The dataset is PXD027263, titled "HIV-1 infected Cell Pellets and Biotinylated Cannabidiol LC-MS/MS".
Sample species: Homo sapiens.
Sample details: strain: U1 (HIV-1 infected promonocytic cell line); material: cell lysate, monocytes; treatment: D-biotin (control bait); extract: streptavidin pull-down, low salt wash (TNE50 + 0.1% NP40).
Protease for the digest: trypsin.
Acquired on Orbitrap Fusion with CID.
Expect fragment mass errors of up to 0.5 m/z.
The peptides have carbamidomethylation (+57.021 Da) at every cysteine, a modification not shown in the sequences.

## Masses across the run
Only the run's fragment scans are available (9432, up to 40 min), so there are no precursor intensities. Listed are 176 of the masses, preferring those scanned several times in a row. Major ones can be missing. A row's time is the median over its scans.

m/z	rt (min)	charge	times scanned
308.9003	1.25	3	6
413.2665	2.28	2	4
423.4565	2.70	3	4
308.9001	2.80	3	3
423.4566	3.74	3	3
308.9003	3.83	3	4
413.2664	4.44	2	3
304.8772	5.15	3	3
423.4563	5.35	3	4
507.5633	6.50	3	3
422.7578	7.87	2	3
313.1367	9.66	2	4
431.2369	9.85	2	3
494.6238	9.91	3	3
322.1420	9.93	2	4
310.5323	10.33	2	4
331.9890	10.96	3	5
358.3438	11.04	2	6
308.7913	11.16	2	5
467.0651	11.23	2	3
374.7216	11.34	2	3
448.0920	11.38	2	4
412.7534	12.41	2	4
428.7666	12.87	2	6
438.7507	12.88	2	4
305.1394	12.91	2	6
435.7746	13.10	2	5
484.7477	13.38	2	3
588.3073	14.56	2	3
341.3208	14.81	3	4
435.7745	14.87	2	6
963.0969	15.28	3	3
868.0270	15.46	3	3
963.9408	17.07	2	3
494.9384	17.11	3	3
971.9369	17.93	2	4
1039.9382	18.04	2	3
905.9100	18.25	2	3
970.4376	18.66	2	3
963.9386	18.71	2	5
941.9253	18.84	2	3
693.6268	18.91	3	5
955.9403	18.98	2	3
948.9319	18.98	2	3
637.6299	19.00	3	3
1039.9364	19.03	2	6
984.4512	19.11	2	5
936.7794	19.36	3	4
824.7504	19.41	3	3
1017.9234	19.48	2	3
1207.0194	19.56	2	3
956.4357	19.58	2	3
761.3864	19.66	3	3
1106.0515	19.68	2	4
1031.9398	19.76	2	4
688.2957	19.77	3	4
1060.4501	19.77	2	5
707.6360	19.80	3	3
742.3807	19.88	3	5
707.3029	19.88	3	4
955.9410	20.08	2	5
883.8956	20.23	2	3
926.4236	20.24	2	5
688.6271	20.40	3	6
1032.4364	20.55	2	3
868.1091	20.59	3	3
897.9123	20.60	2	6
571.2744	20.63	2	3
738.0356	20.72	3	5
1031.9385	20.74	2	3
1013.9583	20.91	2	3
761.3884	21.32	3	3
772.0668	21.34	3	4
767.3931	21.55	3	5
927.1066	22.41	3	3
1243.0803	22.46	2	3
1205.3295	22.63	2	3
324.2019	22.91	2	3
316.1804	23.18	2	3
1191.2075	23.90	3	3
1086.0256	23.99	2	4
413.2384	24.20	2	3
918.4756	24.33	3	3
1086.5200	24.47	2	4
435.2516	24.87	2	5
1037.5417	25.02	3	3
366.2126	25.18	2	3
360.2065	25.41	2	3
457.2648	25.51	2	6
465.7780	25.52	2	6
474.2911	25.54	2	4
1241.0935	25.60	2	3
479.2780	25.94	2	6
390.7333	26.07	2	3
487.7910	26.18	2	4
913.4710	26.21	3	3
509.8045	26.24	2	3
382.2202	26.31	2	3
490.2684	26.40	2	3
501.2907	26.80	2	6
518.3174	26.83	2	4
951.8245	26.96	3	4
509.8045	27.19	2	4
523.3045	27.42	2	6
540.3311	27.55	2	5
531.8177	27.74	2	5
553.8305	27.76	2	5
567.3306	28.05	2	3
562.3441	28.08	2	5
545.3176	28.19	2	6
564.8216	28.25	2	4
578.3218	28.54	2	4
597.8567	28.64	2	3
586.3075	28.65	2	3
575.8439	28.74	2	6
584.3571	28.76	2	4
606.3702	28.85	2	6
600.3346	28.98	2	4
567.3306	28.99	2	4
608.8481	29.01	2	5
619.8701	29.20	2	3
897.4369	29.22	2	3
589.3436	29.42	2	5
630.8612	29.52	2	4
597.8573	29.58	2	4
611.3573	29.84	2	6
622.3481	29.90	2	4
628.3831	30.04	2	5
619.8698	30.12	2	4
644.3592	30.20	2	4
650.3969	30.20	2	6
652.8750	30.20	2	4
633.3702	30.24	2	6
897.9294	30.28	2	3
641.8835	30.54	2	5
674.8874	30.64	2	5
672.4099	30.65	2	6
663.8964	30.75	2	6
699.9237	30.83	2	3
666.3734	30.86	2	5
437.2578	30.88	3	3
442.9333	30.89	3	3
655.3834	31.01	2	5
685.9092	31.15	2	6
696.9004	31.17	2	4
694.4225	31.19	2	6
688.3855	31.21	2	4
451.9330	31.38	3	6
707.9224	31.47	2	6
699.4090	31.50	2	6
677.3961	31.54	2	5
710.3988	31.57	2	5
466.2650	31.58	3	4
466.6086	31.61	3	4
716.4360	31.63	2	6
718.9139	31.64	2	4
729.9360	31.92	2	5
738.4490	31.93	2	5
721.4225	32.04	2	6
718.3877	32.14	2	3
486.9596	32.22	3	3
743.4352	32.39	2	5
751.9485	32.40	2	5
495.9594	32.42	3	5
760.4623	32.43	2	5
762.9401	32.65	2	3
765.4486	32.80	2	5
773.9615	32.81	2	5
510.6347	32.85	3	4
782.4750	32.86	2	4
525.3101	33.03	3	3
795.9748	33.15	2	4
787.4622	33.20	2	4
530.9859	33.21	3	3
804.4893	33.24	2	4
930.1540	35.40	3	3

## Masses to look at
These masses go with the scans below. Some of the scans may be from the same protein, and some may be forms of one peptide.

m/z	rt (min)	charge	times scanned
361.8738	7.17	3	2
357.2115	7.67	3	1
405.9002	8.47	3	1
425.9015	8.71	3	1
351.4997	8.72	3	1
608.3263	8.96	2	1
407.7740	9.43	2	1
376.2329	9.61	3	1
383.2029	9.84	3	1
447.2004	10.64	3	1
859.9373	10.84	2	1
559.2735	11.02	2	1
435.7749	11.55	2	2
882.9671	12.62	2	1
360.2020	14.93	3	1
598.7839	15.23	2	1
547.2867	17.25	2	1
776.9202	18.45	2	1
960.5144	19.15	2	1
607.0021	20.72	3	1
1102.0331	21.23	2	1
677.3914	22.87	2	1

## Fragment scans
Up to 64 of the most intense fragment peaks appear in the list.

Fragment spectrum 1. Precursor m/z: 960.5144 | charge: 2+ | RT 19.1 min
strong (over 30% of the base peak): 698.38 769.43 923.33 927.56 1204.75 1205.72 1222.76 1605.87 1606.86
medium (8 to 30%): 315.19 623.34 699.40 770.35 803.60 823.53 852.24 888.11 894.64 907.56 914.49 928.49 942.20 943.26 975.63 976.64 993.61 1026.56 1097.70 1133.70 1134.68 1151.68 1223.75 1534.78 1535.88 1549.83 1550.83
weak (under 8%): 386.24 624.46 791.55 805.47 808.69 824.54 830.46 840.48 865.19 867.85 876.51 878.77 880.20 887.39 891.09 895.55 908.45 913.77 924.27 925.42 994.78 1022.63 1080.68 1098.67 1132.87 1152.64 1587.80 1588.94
Candidate: LASVPAGGAVAVSAAPGSAAPAAG (confidence 0.90)
Source protein: Large ribosomal subunit protein P2 (RPLP2, P05387)
Assigned peaks: 315.19 is y4; 386.24 is y5; 698.38 is y9; 769.43 is y10; 840.48 is y11; 927.56 is y12; 1026.56 is y13; 1097.70 is y14; 1549.83 is y20; 823.53 is b10; 894.64 is b11; 993.61 is b12; 1080.68 is b13; 1151.68 is b14; 1222.76 is b15; 1534.78 is b19; 1605.87 is b20; 805.47 is b10-H2O; 876.51 is b11-H2O; 975.63 is b12-H2O; 1133.70 is b14-H2O; 1204.75 is b15-H2O; 1587.80 is b20-H2O; 699.40 is y9 isotope; 770.35 is y10 isotope; 824.54 is b10 isotope; 895.55 is b11 isotope; 928.49 is y12 isotope; 976.64 is b12-H2O isotope; 994.78 is b12 isotope; 1098.67 is y14 isotope; 1134.68 is b14-H2O isotope; 1152.64 is b14 isotope; 1205.72 is b15-H2O isotope; 1223.75 is b15 isotope; 1535.88 is b19 isotope; 1550.83 is y20 isotope; 1588.94 is b20-H2O isotope; 1606.86 is b20 isotope

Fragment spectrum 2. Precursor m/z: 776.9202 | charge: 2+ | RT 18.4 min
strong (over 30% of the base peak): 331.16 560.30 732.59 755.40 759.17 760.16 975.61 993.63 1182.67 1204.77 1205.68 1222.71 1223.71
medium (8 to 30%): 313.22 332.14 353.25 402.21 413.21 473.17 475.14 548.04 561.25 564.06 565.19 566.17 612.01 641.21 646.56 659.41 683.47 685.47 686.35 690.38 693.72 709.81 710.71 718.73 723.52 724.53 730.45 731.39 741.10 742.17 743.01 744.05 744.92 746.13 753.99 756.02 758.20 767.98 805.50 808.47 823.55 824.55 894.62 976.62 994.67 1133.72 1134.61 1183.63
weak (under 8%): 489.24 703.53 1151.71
Compared with scan 1, this peptide measures about 367.19 Da lighter. Shared peaks include scan 1's b10, b11, b12, b14 and b15. Shifted by that mass: scan 1's y9 to 331.16 (y4 here), y10 to 402.21 (y5 here), y11 to 473.17 (y6 here), y12 to 560.30 (y7 here), y13 to 659.41 (y8 here).
Candidate: LASVPAGGAVAVSAAPGSA (confidence 0.90)
Source protein: Large ribosomal subunit protein P2 (RPLP2, P05387)
Assigned peaks: 331.16 is y4; 402.21 is y5; 473.17 is y6; 560.30 is y7; 659.41 is y8; 730.45 is y9; 1182.67 is y15; 724.53 is b9; 823.55 is b10; 894.62 is b11; 993.63 is b12; 1151.71 is b14; 1222.71 is b15; 313.22 is y4-H2O; 353.25 is b4-H2O; 805.50 is b10-H2O; 975.61 is b12-H2O; 1133.72 is b14-H2O; 1204.77 is b15-H2O; 767.98 is parent-H2O^2; 561.25 is y7 isotope; 731.39 is y9 isotope; 824.55 is b10 isotope; 976.62 is b12-H2O isotope; 994.67 is b12 isotope; 1134.61 is b14-H2O isotope; 1183.63 is y15 isotope; 1205.68 is b15-H2O isotope; 1223.71 is b15 isotope

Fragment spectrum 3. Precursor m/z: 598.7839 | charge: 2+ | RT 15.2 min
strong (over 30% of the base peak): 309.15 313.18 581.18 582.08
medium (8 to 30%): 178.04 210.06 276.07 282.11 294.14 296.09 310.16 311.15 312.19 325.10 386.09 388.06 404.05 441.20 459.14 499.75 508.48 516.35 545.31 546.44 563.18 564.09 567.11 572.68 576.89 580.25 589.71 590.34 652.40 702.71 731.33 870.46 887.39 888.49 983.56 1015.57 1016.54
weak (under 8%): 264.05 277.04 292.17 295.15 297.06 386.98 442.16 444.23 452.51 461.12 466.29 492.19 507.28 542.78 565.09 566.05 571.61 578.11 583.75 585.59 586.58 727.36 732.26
Candidate: SKAEEWGVQY (confidence 0.60)
Source protein: Ras-related protein Ral-B (RALB, P11234), if the peptide is right
Assigned peaks: 310.16 is y2; 466.29 is y4; 652.40 is y5; 545.31 is b5; 731.33 is b6; 887.39 is b8; 444.23 is b8^2; 1015.57 is b9; 292.17 is y2-H2O; 870.46 is b8-NH3; 589.71 is parent-H2O^2; 732.26 is b6 isotope; 888.49 is b8 isotope; 1016.54 is b9 isotope

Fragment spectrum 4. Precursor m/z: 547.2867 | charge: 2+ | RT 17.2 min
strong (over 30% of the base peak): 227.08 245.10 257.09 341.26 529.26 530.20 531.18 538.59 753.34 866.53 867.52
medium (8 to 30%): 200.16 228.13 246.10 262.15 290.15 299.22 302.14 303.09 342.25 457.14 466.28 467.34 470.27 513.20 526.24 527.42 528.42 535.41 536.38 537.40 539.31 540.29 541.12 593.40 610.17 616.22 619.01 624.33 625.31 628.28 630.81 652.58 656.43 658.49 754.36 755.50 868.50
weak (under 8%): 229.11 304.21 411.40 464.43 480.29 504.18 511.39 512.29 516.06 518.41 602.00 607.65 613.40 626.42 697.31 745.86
Candidate: NLLESAGFSR (confidence 0.99)
Source protein: Structural maintenance of chromosomes protein 3 (SMC3, Q9UQE7)
Assigned peaks: 262.15 is y2; 466.28 is y4; 537.40 is y5; 624.33 is y6; 753.34 is y7; 866.53 is y8; 228.13 is b2; 341.26 is b3; 470.27 is b4; 628.28 is b6; 245.10 is y2-NH3; 539.31 is b5-H2O; 200.16 is a2; 538.59 is parent-H2O^2; 754.36 is y7 isotope; 867.52 is y8 isotope

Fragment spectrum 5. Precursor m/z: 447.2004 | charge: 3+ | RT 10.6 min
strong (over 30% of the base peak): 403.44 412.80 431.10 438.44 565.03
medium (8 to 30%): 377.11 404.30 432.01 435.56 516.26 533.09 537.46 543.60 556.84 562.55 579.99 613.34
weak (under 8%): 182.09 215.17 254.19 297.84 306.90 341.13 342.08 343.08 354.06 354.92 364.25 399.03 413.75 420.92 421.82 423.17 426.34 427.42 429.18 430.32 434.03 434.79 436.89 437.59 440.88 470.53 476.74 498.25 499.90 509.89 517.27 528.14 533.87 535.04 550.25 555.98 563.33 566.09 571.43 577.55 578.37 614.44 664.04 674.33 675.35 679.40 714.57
Candidate: RPFDPNDRCY (confidence 0.99)
Source protein: Serine/arginine-rich splicing factor 7 (SRSF7, Q16629)
Assigned peaks: 182.09 is y1; 342.08 is y2; 412.80 is y6^2; 543.60 is y8^2; 254.19 is b2; 516.26 is b4; 579.99 is b9^2; 613.34 is y4 or b5; 517.27 is b4 isotope

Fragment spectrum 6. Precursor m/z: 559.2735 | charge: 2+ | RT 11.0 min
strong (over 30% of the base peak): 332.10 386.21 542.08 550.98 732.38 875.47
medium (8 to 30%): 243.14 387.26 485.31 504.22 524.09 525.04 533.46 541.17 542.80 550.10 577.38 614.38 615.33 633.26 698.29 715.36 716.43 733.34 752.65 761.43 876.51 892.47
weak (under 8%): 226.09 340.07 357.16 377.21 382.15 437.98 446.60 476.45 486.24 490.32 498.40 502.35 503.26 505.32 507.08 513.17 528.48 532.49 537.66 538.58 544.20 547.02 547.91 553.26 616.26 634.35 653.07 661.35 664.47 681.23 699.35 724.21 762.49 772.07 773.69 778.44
Candidate: NQNFEVPNR (confidence 0.99)
Source protein: Myeloid cell nuclear differentiation antigen (MNDA, P41218)
Assigned peaks: 386.21 is y3; 485.31 is y4; 614.38 is y5; 761.43 is y6; 875.47 is y7; 502.35 is y8^2; 243.14 is b2; 357.16 is b3; 504.22 is b4; 633.26 is b5; 732.38 is b6; 226.09 is b2-NH3; 340.07 is b3-NH3; 715.36 is b6-NH3; 550.10 is parent-H2O^2; 387.26 is y3 isotope; 505.32 is b4 isotope; 634.35 is b5 isotope; 733.34 is b6 isotope; 762.49 is y6 isotope; 876.51 is y7 isotope

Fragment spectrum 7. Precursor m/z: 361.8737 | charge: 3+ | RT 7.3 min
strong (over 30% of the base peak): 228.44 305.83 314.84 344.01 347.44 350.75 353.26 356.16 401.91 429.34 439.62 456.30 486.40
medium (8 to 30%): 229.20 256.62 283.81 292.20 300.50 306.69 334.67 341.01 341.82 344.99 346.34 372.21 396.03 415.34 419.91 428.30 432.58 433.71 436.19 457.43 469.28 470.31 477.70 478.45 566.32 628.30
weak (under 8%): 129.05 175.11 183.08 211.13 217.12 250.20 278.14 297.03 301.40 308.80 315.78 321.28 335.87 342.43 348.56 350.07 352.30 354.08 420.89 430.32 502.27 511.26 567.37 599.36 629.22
Candidate: TPGSLGDPVLK (confidence 0.30)
Source protein: Transcription factor E2F7 (E2F7, Q96AV8), if the peptide is right
Assigned peaks: 456.30 is y4; 469.28 is b10^2; 305.83 is b7-H2O^2 or y6-H2O^2; 314.84 is y6^2 or b7^2; 628.30 is b7 or y6; 356.16 is parent-H2O^3; 457.43 is y4 isotope

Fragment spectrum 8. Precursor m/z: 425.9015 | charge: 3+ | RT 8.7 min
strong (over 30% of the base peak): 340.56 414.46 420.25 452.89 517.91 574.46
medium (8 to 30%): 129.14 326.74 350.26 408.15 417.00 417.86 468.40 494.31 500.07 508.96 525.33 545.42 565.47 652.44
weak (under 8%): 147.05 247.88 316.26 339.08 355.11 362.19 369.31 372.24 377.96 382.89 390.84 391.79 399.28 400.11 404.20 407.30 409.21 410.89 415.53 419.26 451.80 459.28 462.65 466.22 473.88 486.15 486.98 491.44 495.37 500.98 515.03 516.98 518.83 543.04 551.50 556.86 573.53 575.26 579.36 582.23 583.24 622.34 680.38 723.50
Candidate: KLVCGSHSFIK (confidence 0.99)
Source protein: Myeloid cell nuclear differentiation antigen (MNDA, P41218)
Assigned peaks: 147.05 is y1; 407.30 is y3; 494.31 is y4; 468.40 is y8^2; 517.91 is y9^2; 574.46 is y10^2; 129.14 is y1-H2O; 508.96 is b9^2 or y9-H2O^2; 565.47 is b10^2 or y10-H2O^2; 420.25 is parent-H2O^3

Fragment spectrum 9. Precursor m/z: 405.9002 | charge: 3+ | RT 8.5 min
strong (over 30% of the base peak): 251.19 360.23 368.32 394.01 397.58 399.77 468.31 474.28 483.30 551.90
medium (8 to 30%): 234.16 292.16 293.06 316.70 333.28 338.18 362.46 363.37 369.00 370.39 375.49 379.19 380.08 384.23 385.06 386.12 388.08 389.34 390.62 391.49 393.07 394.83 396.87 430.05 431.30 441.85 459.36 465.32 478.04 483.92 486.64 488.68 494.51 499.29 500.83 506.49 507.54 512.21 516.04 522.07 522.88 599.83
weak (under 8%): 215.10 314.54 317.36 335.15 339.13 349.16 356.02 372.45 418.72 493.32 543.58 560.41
Candidate: IHEIYTVGKR (confidence 0.99)
Source protein: Large ribosomal subunit protein uL30 (RPL7, P18124)
Assigned peaks: 360.23 is y3; 459.36 is y4; 560.41 is y5; 418.72 is y7^2; 483.30 is y8^2; 551.90 is y9^2; 368.32 is y9^3; 251.19 is b2; 380.08 is b3; 493.32 is b4; 379.19 is b6^2

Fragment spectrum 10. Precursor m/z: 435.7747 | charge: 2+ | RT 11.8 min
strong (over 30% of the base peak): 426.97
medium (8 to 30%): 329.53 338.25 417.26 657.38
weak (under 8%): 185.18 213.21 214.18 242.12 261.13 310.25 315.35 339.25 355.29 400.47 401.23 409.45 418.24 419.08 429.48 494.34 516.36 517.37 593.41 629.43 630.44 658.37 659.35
Candidate: QLIVGVNK (confidence 0.98)
Source protein: Elongation factor 1-alpha 1 (EEF1A1, P68104) (or a close relative)
Assigned peaks: 261.13 is y2; 417.26 is y4; 516.36 is y5; 629.43 is y6; 242.12 is b2; 355.29 is b3; 338.25 is b3-NH3; 593.41 is b6-NH3; 426.97 is parent-H2O^2; 418.24 is y4 isotope; 517.37 is y5 isotope; 630.44 is y6 isotope

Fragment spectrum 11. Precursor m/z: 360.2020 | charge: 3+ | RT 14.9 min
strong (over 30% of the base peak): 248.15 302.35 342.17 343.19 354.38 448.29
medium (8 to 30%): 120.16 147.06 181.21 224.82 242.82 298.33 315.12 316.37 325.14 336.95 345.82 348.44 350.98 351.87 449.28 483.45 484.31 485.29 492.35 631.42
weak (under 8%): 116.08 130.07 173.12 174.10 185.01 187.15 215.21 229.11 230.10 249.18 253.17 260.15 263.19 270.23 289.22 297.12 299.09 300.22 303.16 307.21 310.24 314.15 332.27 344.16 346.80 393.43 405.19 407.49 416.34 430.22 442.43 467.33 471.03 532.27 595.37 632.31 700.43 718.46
Candidate: LRTLSYPQT (confidence 0.95)
Source protein: Rho-related GTP-binding protein RhoG (RHOG, P84095)
Assigned peaks: 120.16 is y1; 248.15 is y2; 595.37 is y5; 483.45 is y8^2; 270.23 is b2; 484.31 is b4; 242.82 is b4^2; 416.34 is b7^2; 354.38 is parent-H2O^3; 485.29 is b4 isotope

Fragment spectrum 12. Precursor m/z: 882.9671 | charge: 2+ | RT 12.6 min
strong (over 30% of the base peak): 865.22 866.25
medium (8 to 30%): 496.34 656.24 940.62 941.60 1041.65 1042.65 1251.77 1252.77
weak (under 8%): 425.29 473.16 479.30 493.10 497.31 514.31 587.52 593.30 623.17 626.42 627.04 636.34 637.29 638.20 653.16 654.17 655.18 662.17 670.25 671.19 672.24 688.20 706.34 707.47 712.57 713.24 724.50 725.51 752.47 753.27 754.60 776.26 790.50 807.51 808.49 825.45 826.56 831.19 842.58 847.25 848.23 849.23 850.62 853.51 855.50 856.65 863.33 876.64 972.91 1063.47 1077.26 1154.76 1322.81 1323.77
Candidate: EQGQAPITPQQGQALAK (confidence 0.99)
Source protein: Rho-related GTP-binding protein RhoG (RHOG, P84095)
Assigned peaks: 940.62 is y9; 1041.65 is y10; 1251.77 is y12; 626.42 is y12^2; 1322.81 is y13; 662.17 is y13^2; 754.60 is y15^2; 514.31 is b5; 724.50 is b7; 825.45 is b8; 425.29 is b4-H2O; 496.34 is b5-H2O; 706.34 is b7-H2O; 807.51 is b8-H2O; 725.51 is b7 isotope; 941.60 is y9 isotope; 1042.65 is y10 isotope; 1252.77 is y12 isotope; 1323.77 is y13 isotope

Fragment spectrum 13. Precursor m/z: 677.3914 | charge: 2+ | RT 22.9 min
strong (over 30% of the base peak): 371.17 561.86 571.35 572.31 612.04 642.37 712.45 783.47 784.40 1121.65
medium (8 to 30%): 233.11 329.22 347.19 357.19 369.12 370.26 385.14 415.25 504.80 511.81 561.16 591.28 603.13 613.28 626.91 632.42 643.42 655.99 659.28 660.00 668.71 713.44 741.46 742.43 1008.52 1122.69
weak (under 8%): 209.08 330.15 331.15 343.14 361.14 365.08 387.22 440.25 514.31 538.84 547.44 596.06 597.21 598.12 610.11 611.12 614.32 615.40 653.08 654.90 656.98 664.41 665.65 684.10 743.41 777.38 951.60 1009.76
Candidate: REDLVVAPAGITL (confidence 0.99)
Source protein: Inosine-5'-monophosphate dehydrogenase 2 (IMPDH2, P12268)
Assigned peaks: 233.11 is y2; 571.35 is y6; 642.37 is y7; 741.46 is y8; 514.31 is b4; 712.45 is b6; 783.47 is b7; 951.60 is b9; 1008.52 is b10; 504.80 is b10^2; 1121.65 is b11; 612.04 is b12^2; 329.22 is y3-NH3; 668.71 is parent-H2O^2; 572.31 is y6 isotope; 643.42 is y7 isotope; 713.44 is b6 isotope; 784.40 is b7 isotope; 1122.69 is b11 isotope

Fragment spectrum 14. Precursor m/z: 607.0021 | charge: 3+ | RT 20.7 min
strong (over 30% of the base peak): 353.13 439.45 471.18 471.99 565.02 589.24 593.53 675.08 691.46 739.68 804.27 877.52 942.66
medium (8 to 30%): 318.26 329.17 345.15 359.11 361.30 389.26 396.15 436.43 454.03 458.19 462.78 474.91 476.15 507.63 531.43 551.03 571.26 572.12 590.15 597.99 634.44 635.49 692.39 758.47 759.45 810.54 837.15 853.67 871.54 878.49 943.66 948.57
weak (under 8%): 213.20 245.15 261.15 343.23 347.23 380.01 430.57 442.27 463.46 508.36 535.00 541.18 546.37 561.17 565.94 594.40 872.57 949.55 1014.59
Candidate: RIVEPYIAWGYPNLK (confidence 0.99)
Source protein: Large ribosomal subunit protein uL30 (RPL7, P18124)
Assigned peaks: 634.44 is y5; 691.46 is y6; 877.52 is y7; 439.45 is y7^2; 948.57 is y8; 474.91 is y8^2; 531.43 is y9^2; 758.47 is b6; 380.01 is b6^2; 871.54 is b7; 436.43 is b7^2; 942.66 is b8; 565.02 is b9^2; 593.53 is b10^2; 675.08 is b11^2; 837.15 is b14^2; 462.78 is b8-H2O^2; 635.49 is y5 isotope; 692.39 is y6 isotope; 759.45 is b6 isotope; 872.57 is b7 isotope; 878.49 is y7 isotope; 943.66 is b8 isotope; 949.55 is y8 isotope

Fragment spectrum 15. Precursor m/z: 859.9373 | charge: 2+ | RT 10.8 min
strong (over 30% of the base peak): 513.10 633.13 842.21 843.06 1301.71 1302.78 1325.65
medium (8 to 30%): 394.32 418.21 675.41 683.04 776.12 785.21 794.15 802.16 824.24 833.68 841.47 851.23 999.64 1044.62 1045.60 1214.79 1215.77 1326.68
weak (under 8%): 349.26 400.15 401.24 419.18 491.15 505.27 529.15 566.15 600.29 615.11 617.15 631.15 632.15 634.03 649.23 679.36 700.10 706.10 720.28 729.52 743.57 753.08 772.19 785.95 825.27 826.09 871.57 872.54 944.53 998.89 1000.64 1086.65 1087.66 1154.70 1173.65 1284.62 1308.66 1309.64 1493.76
Candidate: KPPAPPSPVQSQSPSTN (confidence 0.99)
Source protein: Serine/arginine repetitive matrix protein 1 (SRRM1, Q8IYB3)
Assigned peaks: 418.21 is y4; 505.27 is y5; 633.13 is y6; 720.28 is y7; 1044.62 is y10; 1325.65 is y13; 1493.76 is y15; 394.32 is b4; 675.41 is b7; 871.57 is b9; 999.64 is b10; 1086.65 is b11; 1214.79 is b12; 1301.71 is b13; 794.15 is b16^2; 400.15 is y4-H2O; 401.24 is y4-NH3; 1308.66 is y13-NH3; 1284.62 is b13-NH3; 851.23 is parent-H2O^2; 419.18 is y4 isotope; 634.03 is y6 isotope; 872.54 is b9 isotope; 1000.64 is b10 isotope; 1215.77 is b12 isotope; 1302.78 is b13 isotope; 1326.68 is y13 isotope

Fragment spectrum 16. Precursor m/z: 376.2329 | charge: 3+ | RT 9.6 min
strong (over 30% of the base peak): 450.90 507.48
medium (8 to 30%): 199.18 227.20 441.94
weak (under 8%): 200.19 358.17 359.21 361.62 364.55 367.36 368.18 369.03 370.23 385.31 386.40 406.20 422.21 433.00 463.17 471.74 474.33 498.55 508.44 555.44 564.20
Candidate: IIEIANKTPK (confidence 0.90)
Source protein: Myeloid cell nuclear differentiation antigen (MNDA, P41218)
Assigned peaks: 386.40 is y7^2; 450.90 is y8^2; 507.48 is y9^2; 227.20 is b2; 199.18 is a2; 441.94 is y8-H2O^2 or b8^2; 370.23 is parent-H2O^3

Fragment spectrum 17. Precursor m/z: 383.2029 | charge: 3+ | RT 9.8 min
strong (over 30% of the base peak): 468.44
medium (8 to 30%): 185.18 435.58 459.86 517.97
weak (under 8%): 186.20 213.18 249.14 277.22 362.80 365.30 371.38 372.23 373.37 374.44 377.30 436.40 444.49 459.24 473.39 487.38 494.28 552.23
Candidate: LVCGSHSFIK (confidence 0.99)
Source protein: Myeloid cell nuclear differentiation antigen (MNDA, P41218)
Assigned peaks: 468.44 is y8^2; 517.97 is y9^2; 213.18 is b2; 373.37 is b3; 371.38 is b7^2; 459.24 is y8-H2O^2; 435.58 is b8-H2O^2; 185.18 is a2

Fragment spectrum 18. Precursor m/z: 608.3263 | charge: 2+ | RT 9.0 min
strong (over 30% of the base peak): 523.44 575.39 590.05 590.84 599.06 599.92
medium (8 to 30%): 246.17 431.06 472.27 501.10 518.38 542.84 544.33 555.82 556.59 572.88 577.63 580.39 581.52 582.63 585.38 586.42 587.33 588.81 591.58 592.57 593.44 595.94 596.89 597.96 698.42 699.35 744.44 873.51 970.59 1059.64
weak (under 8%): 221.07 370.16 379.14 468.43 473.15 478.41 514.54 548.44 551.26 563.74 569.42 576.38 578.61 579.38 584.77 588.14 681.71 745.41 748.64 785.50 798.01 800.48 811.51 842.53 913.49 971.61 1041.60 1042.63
Candidate: RGEEILSGAQR (confidence 0.99)
Source protein: Aspartate--tRNA ligase, cytoplasmic (DARS1, P14868)
Assigned peaks: 431.06 is y4; 518.38 is y5; 744.44 is y7; 873.51 is y8; 1059.64 is y10; 472.27 is b4; 585.38 is b5; 698.42 is b6; 785.50 is b7; 842.53 is b8; 913.49 is b9; 599.06 is parent-H2O^2; 699.35 is b6 isotope; 745.41 is y7 isotope

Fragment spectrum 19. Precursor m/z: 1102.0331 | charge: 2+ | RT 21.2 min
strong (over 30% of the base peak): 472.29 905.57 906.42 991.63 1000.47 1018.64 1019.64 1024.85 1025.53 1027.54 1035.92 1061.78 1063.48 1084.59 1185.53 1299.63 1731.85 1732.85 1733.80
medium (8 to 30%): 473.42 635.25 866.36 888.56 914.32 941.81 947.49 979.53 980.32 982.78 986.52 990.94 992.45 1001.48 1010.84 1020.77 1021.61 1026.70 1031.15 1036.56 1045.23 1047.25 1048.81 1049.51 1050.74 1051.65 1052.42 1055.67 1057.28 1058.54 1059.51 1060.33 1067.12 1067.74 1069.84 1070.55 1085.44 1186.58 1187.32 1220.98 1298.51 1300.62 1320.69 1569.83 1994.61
Candidate: KDLYANTVLSGGTTM[+15.9949]YPGIAD (confidence 0.90)
Source protein: Actin, cytoplasmic 1 (ACTB, P60709) (or a close relative)
Assigned peaks: 472.29 is y5; 635.25 is y6; 1185.53 is y12; 1298.51 is y13; 905.57 is b8; 1018.64 is b9; 1320.69 is b13; 1731.85 is b16; 1035.92 is b20^2; 888.56 is b8-NH3; 866.36 is y8-NH3 or b16^2; 1000.47 is b9-H2O or b19^2; 473.42 is y5 isotope; 906.42 is b8 isotope; 1019.64 is b9 isotope; 1186.58 is y12 isotope; 1732.85 is b16 isotope

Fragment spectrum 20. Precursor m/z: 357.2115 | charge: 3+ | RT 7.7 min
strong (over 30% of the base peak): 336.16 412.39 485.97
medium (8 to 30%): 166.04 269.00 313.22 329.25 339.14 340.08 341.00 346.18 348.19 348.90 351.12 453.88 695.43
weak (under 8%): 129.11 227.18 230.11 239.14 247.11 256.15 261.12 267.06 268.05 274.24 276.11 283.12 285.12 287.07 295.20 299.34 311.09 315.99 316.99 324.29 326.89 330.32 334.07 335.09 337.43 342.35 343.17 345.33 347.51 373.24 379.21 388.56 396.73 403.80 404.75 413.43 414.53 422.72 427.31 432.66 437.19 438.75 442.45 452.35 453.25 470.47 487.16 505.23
Candidate: VM[+15.9949]KPPQVVR (confidence 0.99)
Source protein: Eukaryotic translation initiation factor 2 subunit 2 (EIF2S2, P20042)
Assigned peaks: 274.24 is y2; 373.24 is y3; 695.43 is y6; 348.19 is y6^2; 412.39 is y7^2; 485.97 is y8^2; 247.11 is b2

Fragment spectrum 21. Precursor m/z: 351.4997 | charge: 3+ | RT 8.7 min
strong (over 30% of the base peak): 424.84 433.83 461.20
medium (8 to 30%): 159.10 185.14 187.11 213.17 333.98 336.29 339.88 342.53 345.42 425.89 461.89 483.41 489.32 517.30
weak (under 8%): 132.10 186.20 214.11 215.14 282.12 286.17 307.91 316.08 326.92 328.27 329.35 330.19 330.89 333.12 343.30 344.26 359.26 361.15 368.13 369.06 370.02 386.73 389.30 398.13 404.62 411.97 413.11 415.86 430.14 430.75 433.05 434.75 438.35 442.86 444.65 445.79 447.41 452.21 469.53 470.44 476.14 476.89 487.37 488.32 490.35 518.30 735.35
Candidate: SVEMHHEAL (confidence 0.99)
Source protein: Elongation factor 1-alpha 1 (EEF1A1, P68104) (or a close relative)
Assigned peaks: 132.10 is y1; 433.83 is y7^2; 483.41 is y8^2; 187.11 is b2; 447.41 is b4; 461.20 is b8^2; 185.14 is y2-H2O; 424.84 is y7-H2O^2

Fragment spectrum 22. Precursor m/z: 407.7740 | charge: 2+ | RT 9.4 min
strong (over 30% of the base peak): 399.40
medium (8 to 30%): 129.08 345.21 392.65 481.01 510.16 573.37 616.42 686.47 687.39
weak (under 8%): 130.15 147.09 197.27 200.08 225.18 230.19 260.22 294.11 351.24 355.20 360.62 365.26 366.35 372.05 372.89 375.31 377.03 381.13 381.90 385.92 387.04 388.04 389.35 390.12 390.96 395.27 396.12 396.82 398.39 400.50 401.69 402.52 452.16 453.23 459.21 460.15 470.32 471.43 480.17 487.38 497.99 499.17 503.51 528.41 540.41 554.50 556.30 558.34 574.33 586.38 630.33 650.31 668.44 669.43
Candidate: KIIDVVK (confidence 0.98)
Source protein: Trifunctional enzyme subunit alpha, mitochondrial (HADHA, P40939)
Assigned peaks: 147.09 is y1; 345.21 is y3; 573.37 is y5; 686.47 is y6; 355.20 is b3; 470.32 is b4; 129.08 is y1-H2O; 556.30 is y5-NH3; 225.18 is b2-NH3; 574.33 is y5 isotope; 687.39 is y6 isotope

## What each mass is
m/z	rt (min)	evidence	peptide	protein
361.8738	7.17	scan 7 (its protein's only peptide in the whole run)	TPGSLGDPVLK (only a guess)	E2F7, if the peptide is right (rests on one peptide)
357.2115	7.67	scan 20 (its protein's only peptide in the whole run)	VM[+15.9949]KPPQVVR	EIF2S2 (rests on one peptide)
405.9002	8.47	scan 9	IHEIYTVGKR	RPL7
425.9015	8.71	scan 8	KLVCGSHSFIK	MNDA
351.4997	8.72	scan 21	SVEMHHEAL	EEF1A1 (or a close relative)
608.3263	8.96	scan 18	RGEEILSGAQR	DARS1
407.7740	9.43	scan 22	KIIDVVK	HADHA
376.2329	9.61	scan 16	IIEIANKTPK	MNDA
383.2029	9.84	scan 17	LVCGSHSFIK	MNDA
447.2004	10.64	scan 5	RPFDPNDRCY	SRSF7
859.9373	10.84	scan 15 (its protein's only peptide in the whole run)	KPPAPPSPVQSQSPSTN	SRRM1 (rests on one peptide)
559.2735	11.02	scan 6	NQNFEVPNR	MNDA
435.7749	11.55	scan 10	QLIVGVNK	EEF1A1 (or a close relative)
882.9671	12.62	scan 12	EQGQAPITPQQGQALAK	RHOG
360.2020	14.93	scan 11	LRTLSYPQT	RHOG
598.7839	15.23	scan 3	SKAEEWGVQY (uncertain)	RALB, if the peptide is right
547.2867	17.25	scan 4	NLLESAGFSR	SMC3
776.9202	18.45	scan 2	LASVPAGGAVAVSAAPGSA	RPLP2
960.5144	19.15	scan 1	LASVPAGGAVAVSAAPGSAAPAAG	RPLP2
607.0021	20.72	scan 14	RIVEPYIAWGYPNLK	RPL7
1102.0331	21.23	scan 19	KDLYANTVLSGGTTM[+15.9949]YPGIAD	ACTB (or a close relative)
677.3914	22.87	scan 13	REDLVVAPAGITL	IMPDH2

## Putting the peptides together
- Scans 1 and 2: 2 peptides of Large ribosomal subunit protein P2 (RPLP2, P05387). These scans cover residues 62-85 of its 115 residues.
- Scans 6, 8, 16 and 17: 4 peptides of Myeloid cell nuclear differentiation antigen (MNDA, P41218). These scans cover residues 290-308 and 382-392 of its 407 residues.
- Scans 9 and 14: 2 peptides of Large ribosomal subunit protein uL30 (RPL7, P18124). These scans cover residues 134-148 and 191-200 of its 248 residues.
- Scans 10 and 21: 2 peptides of Elongation factor 1-alpha 1 (EEF1A1, P68104). These scans cover residues 147-154 and 291-299 of its 462 residues. Each could also come from a close relative.
- Scans 11 and 12: 2 peptides of Rho-related GTP-binding protein RhoG (RHOG, P84095). These scans cover residues 67-75 and 131-147 of its 191 residues.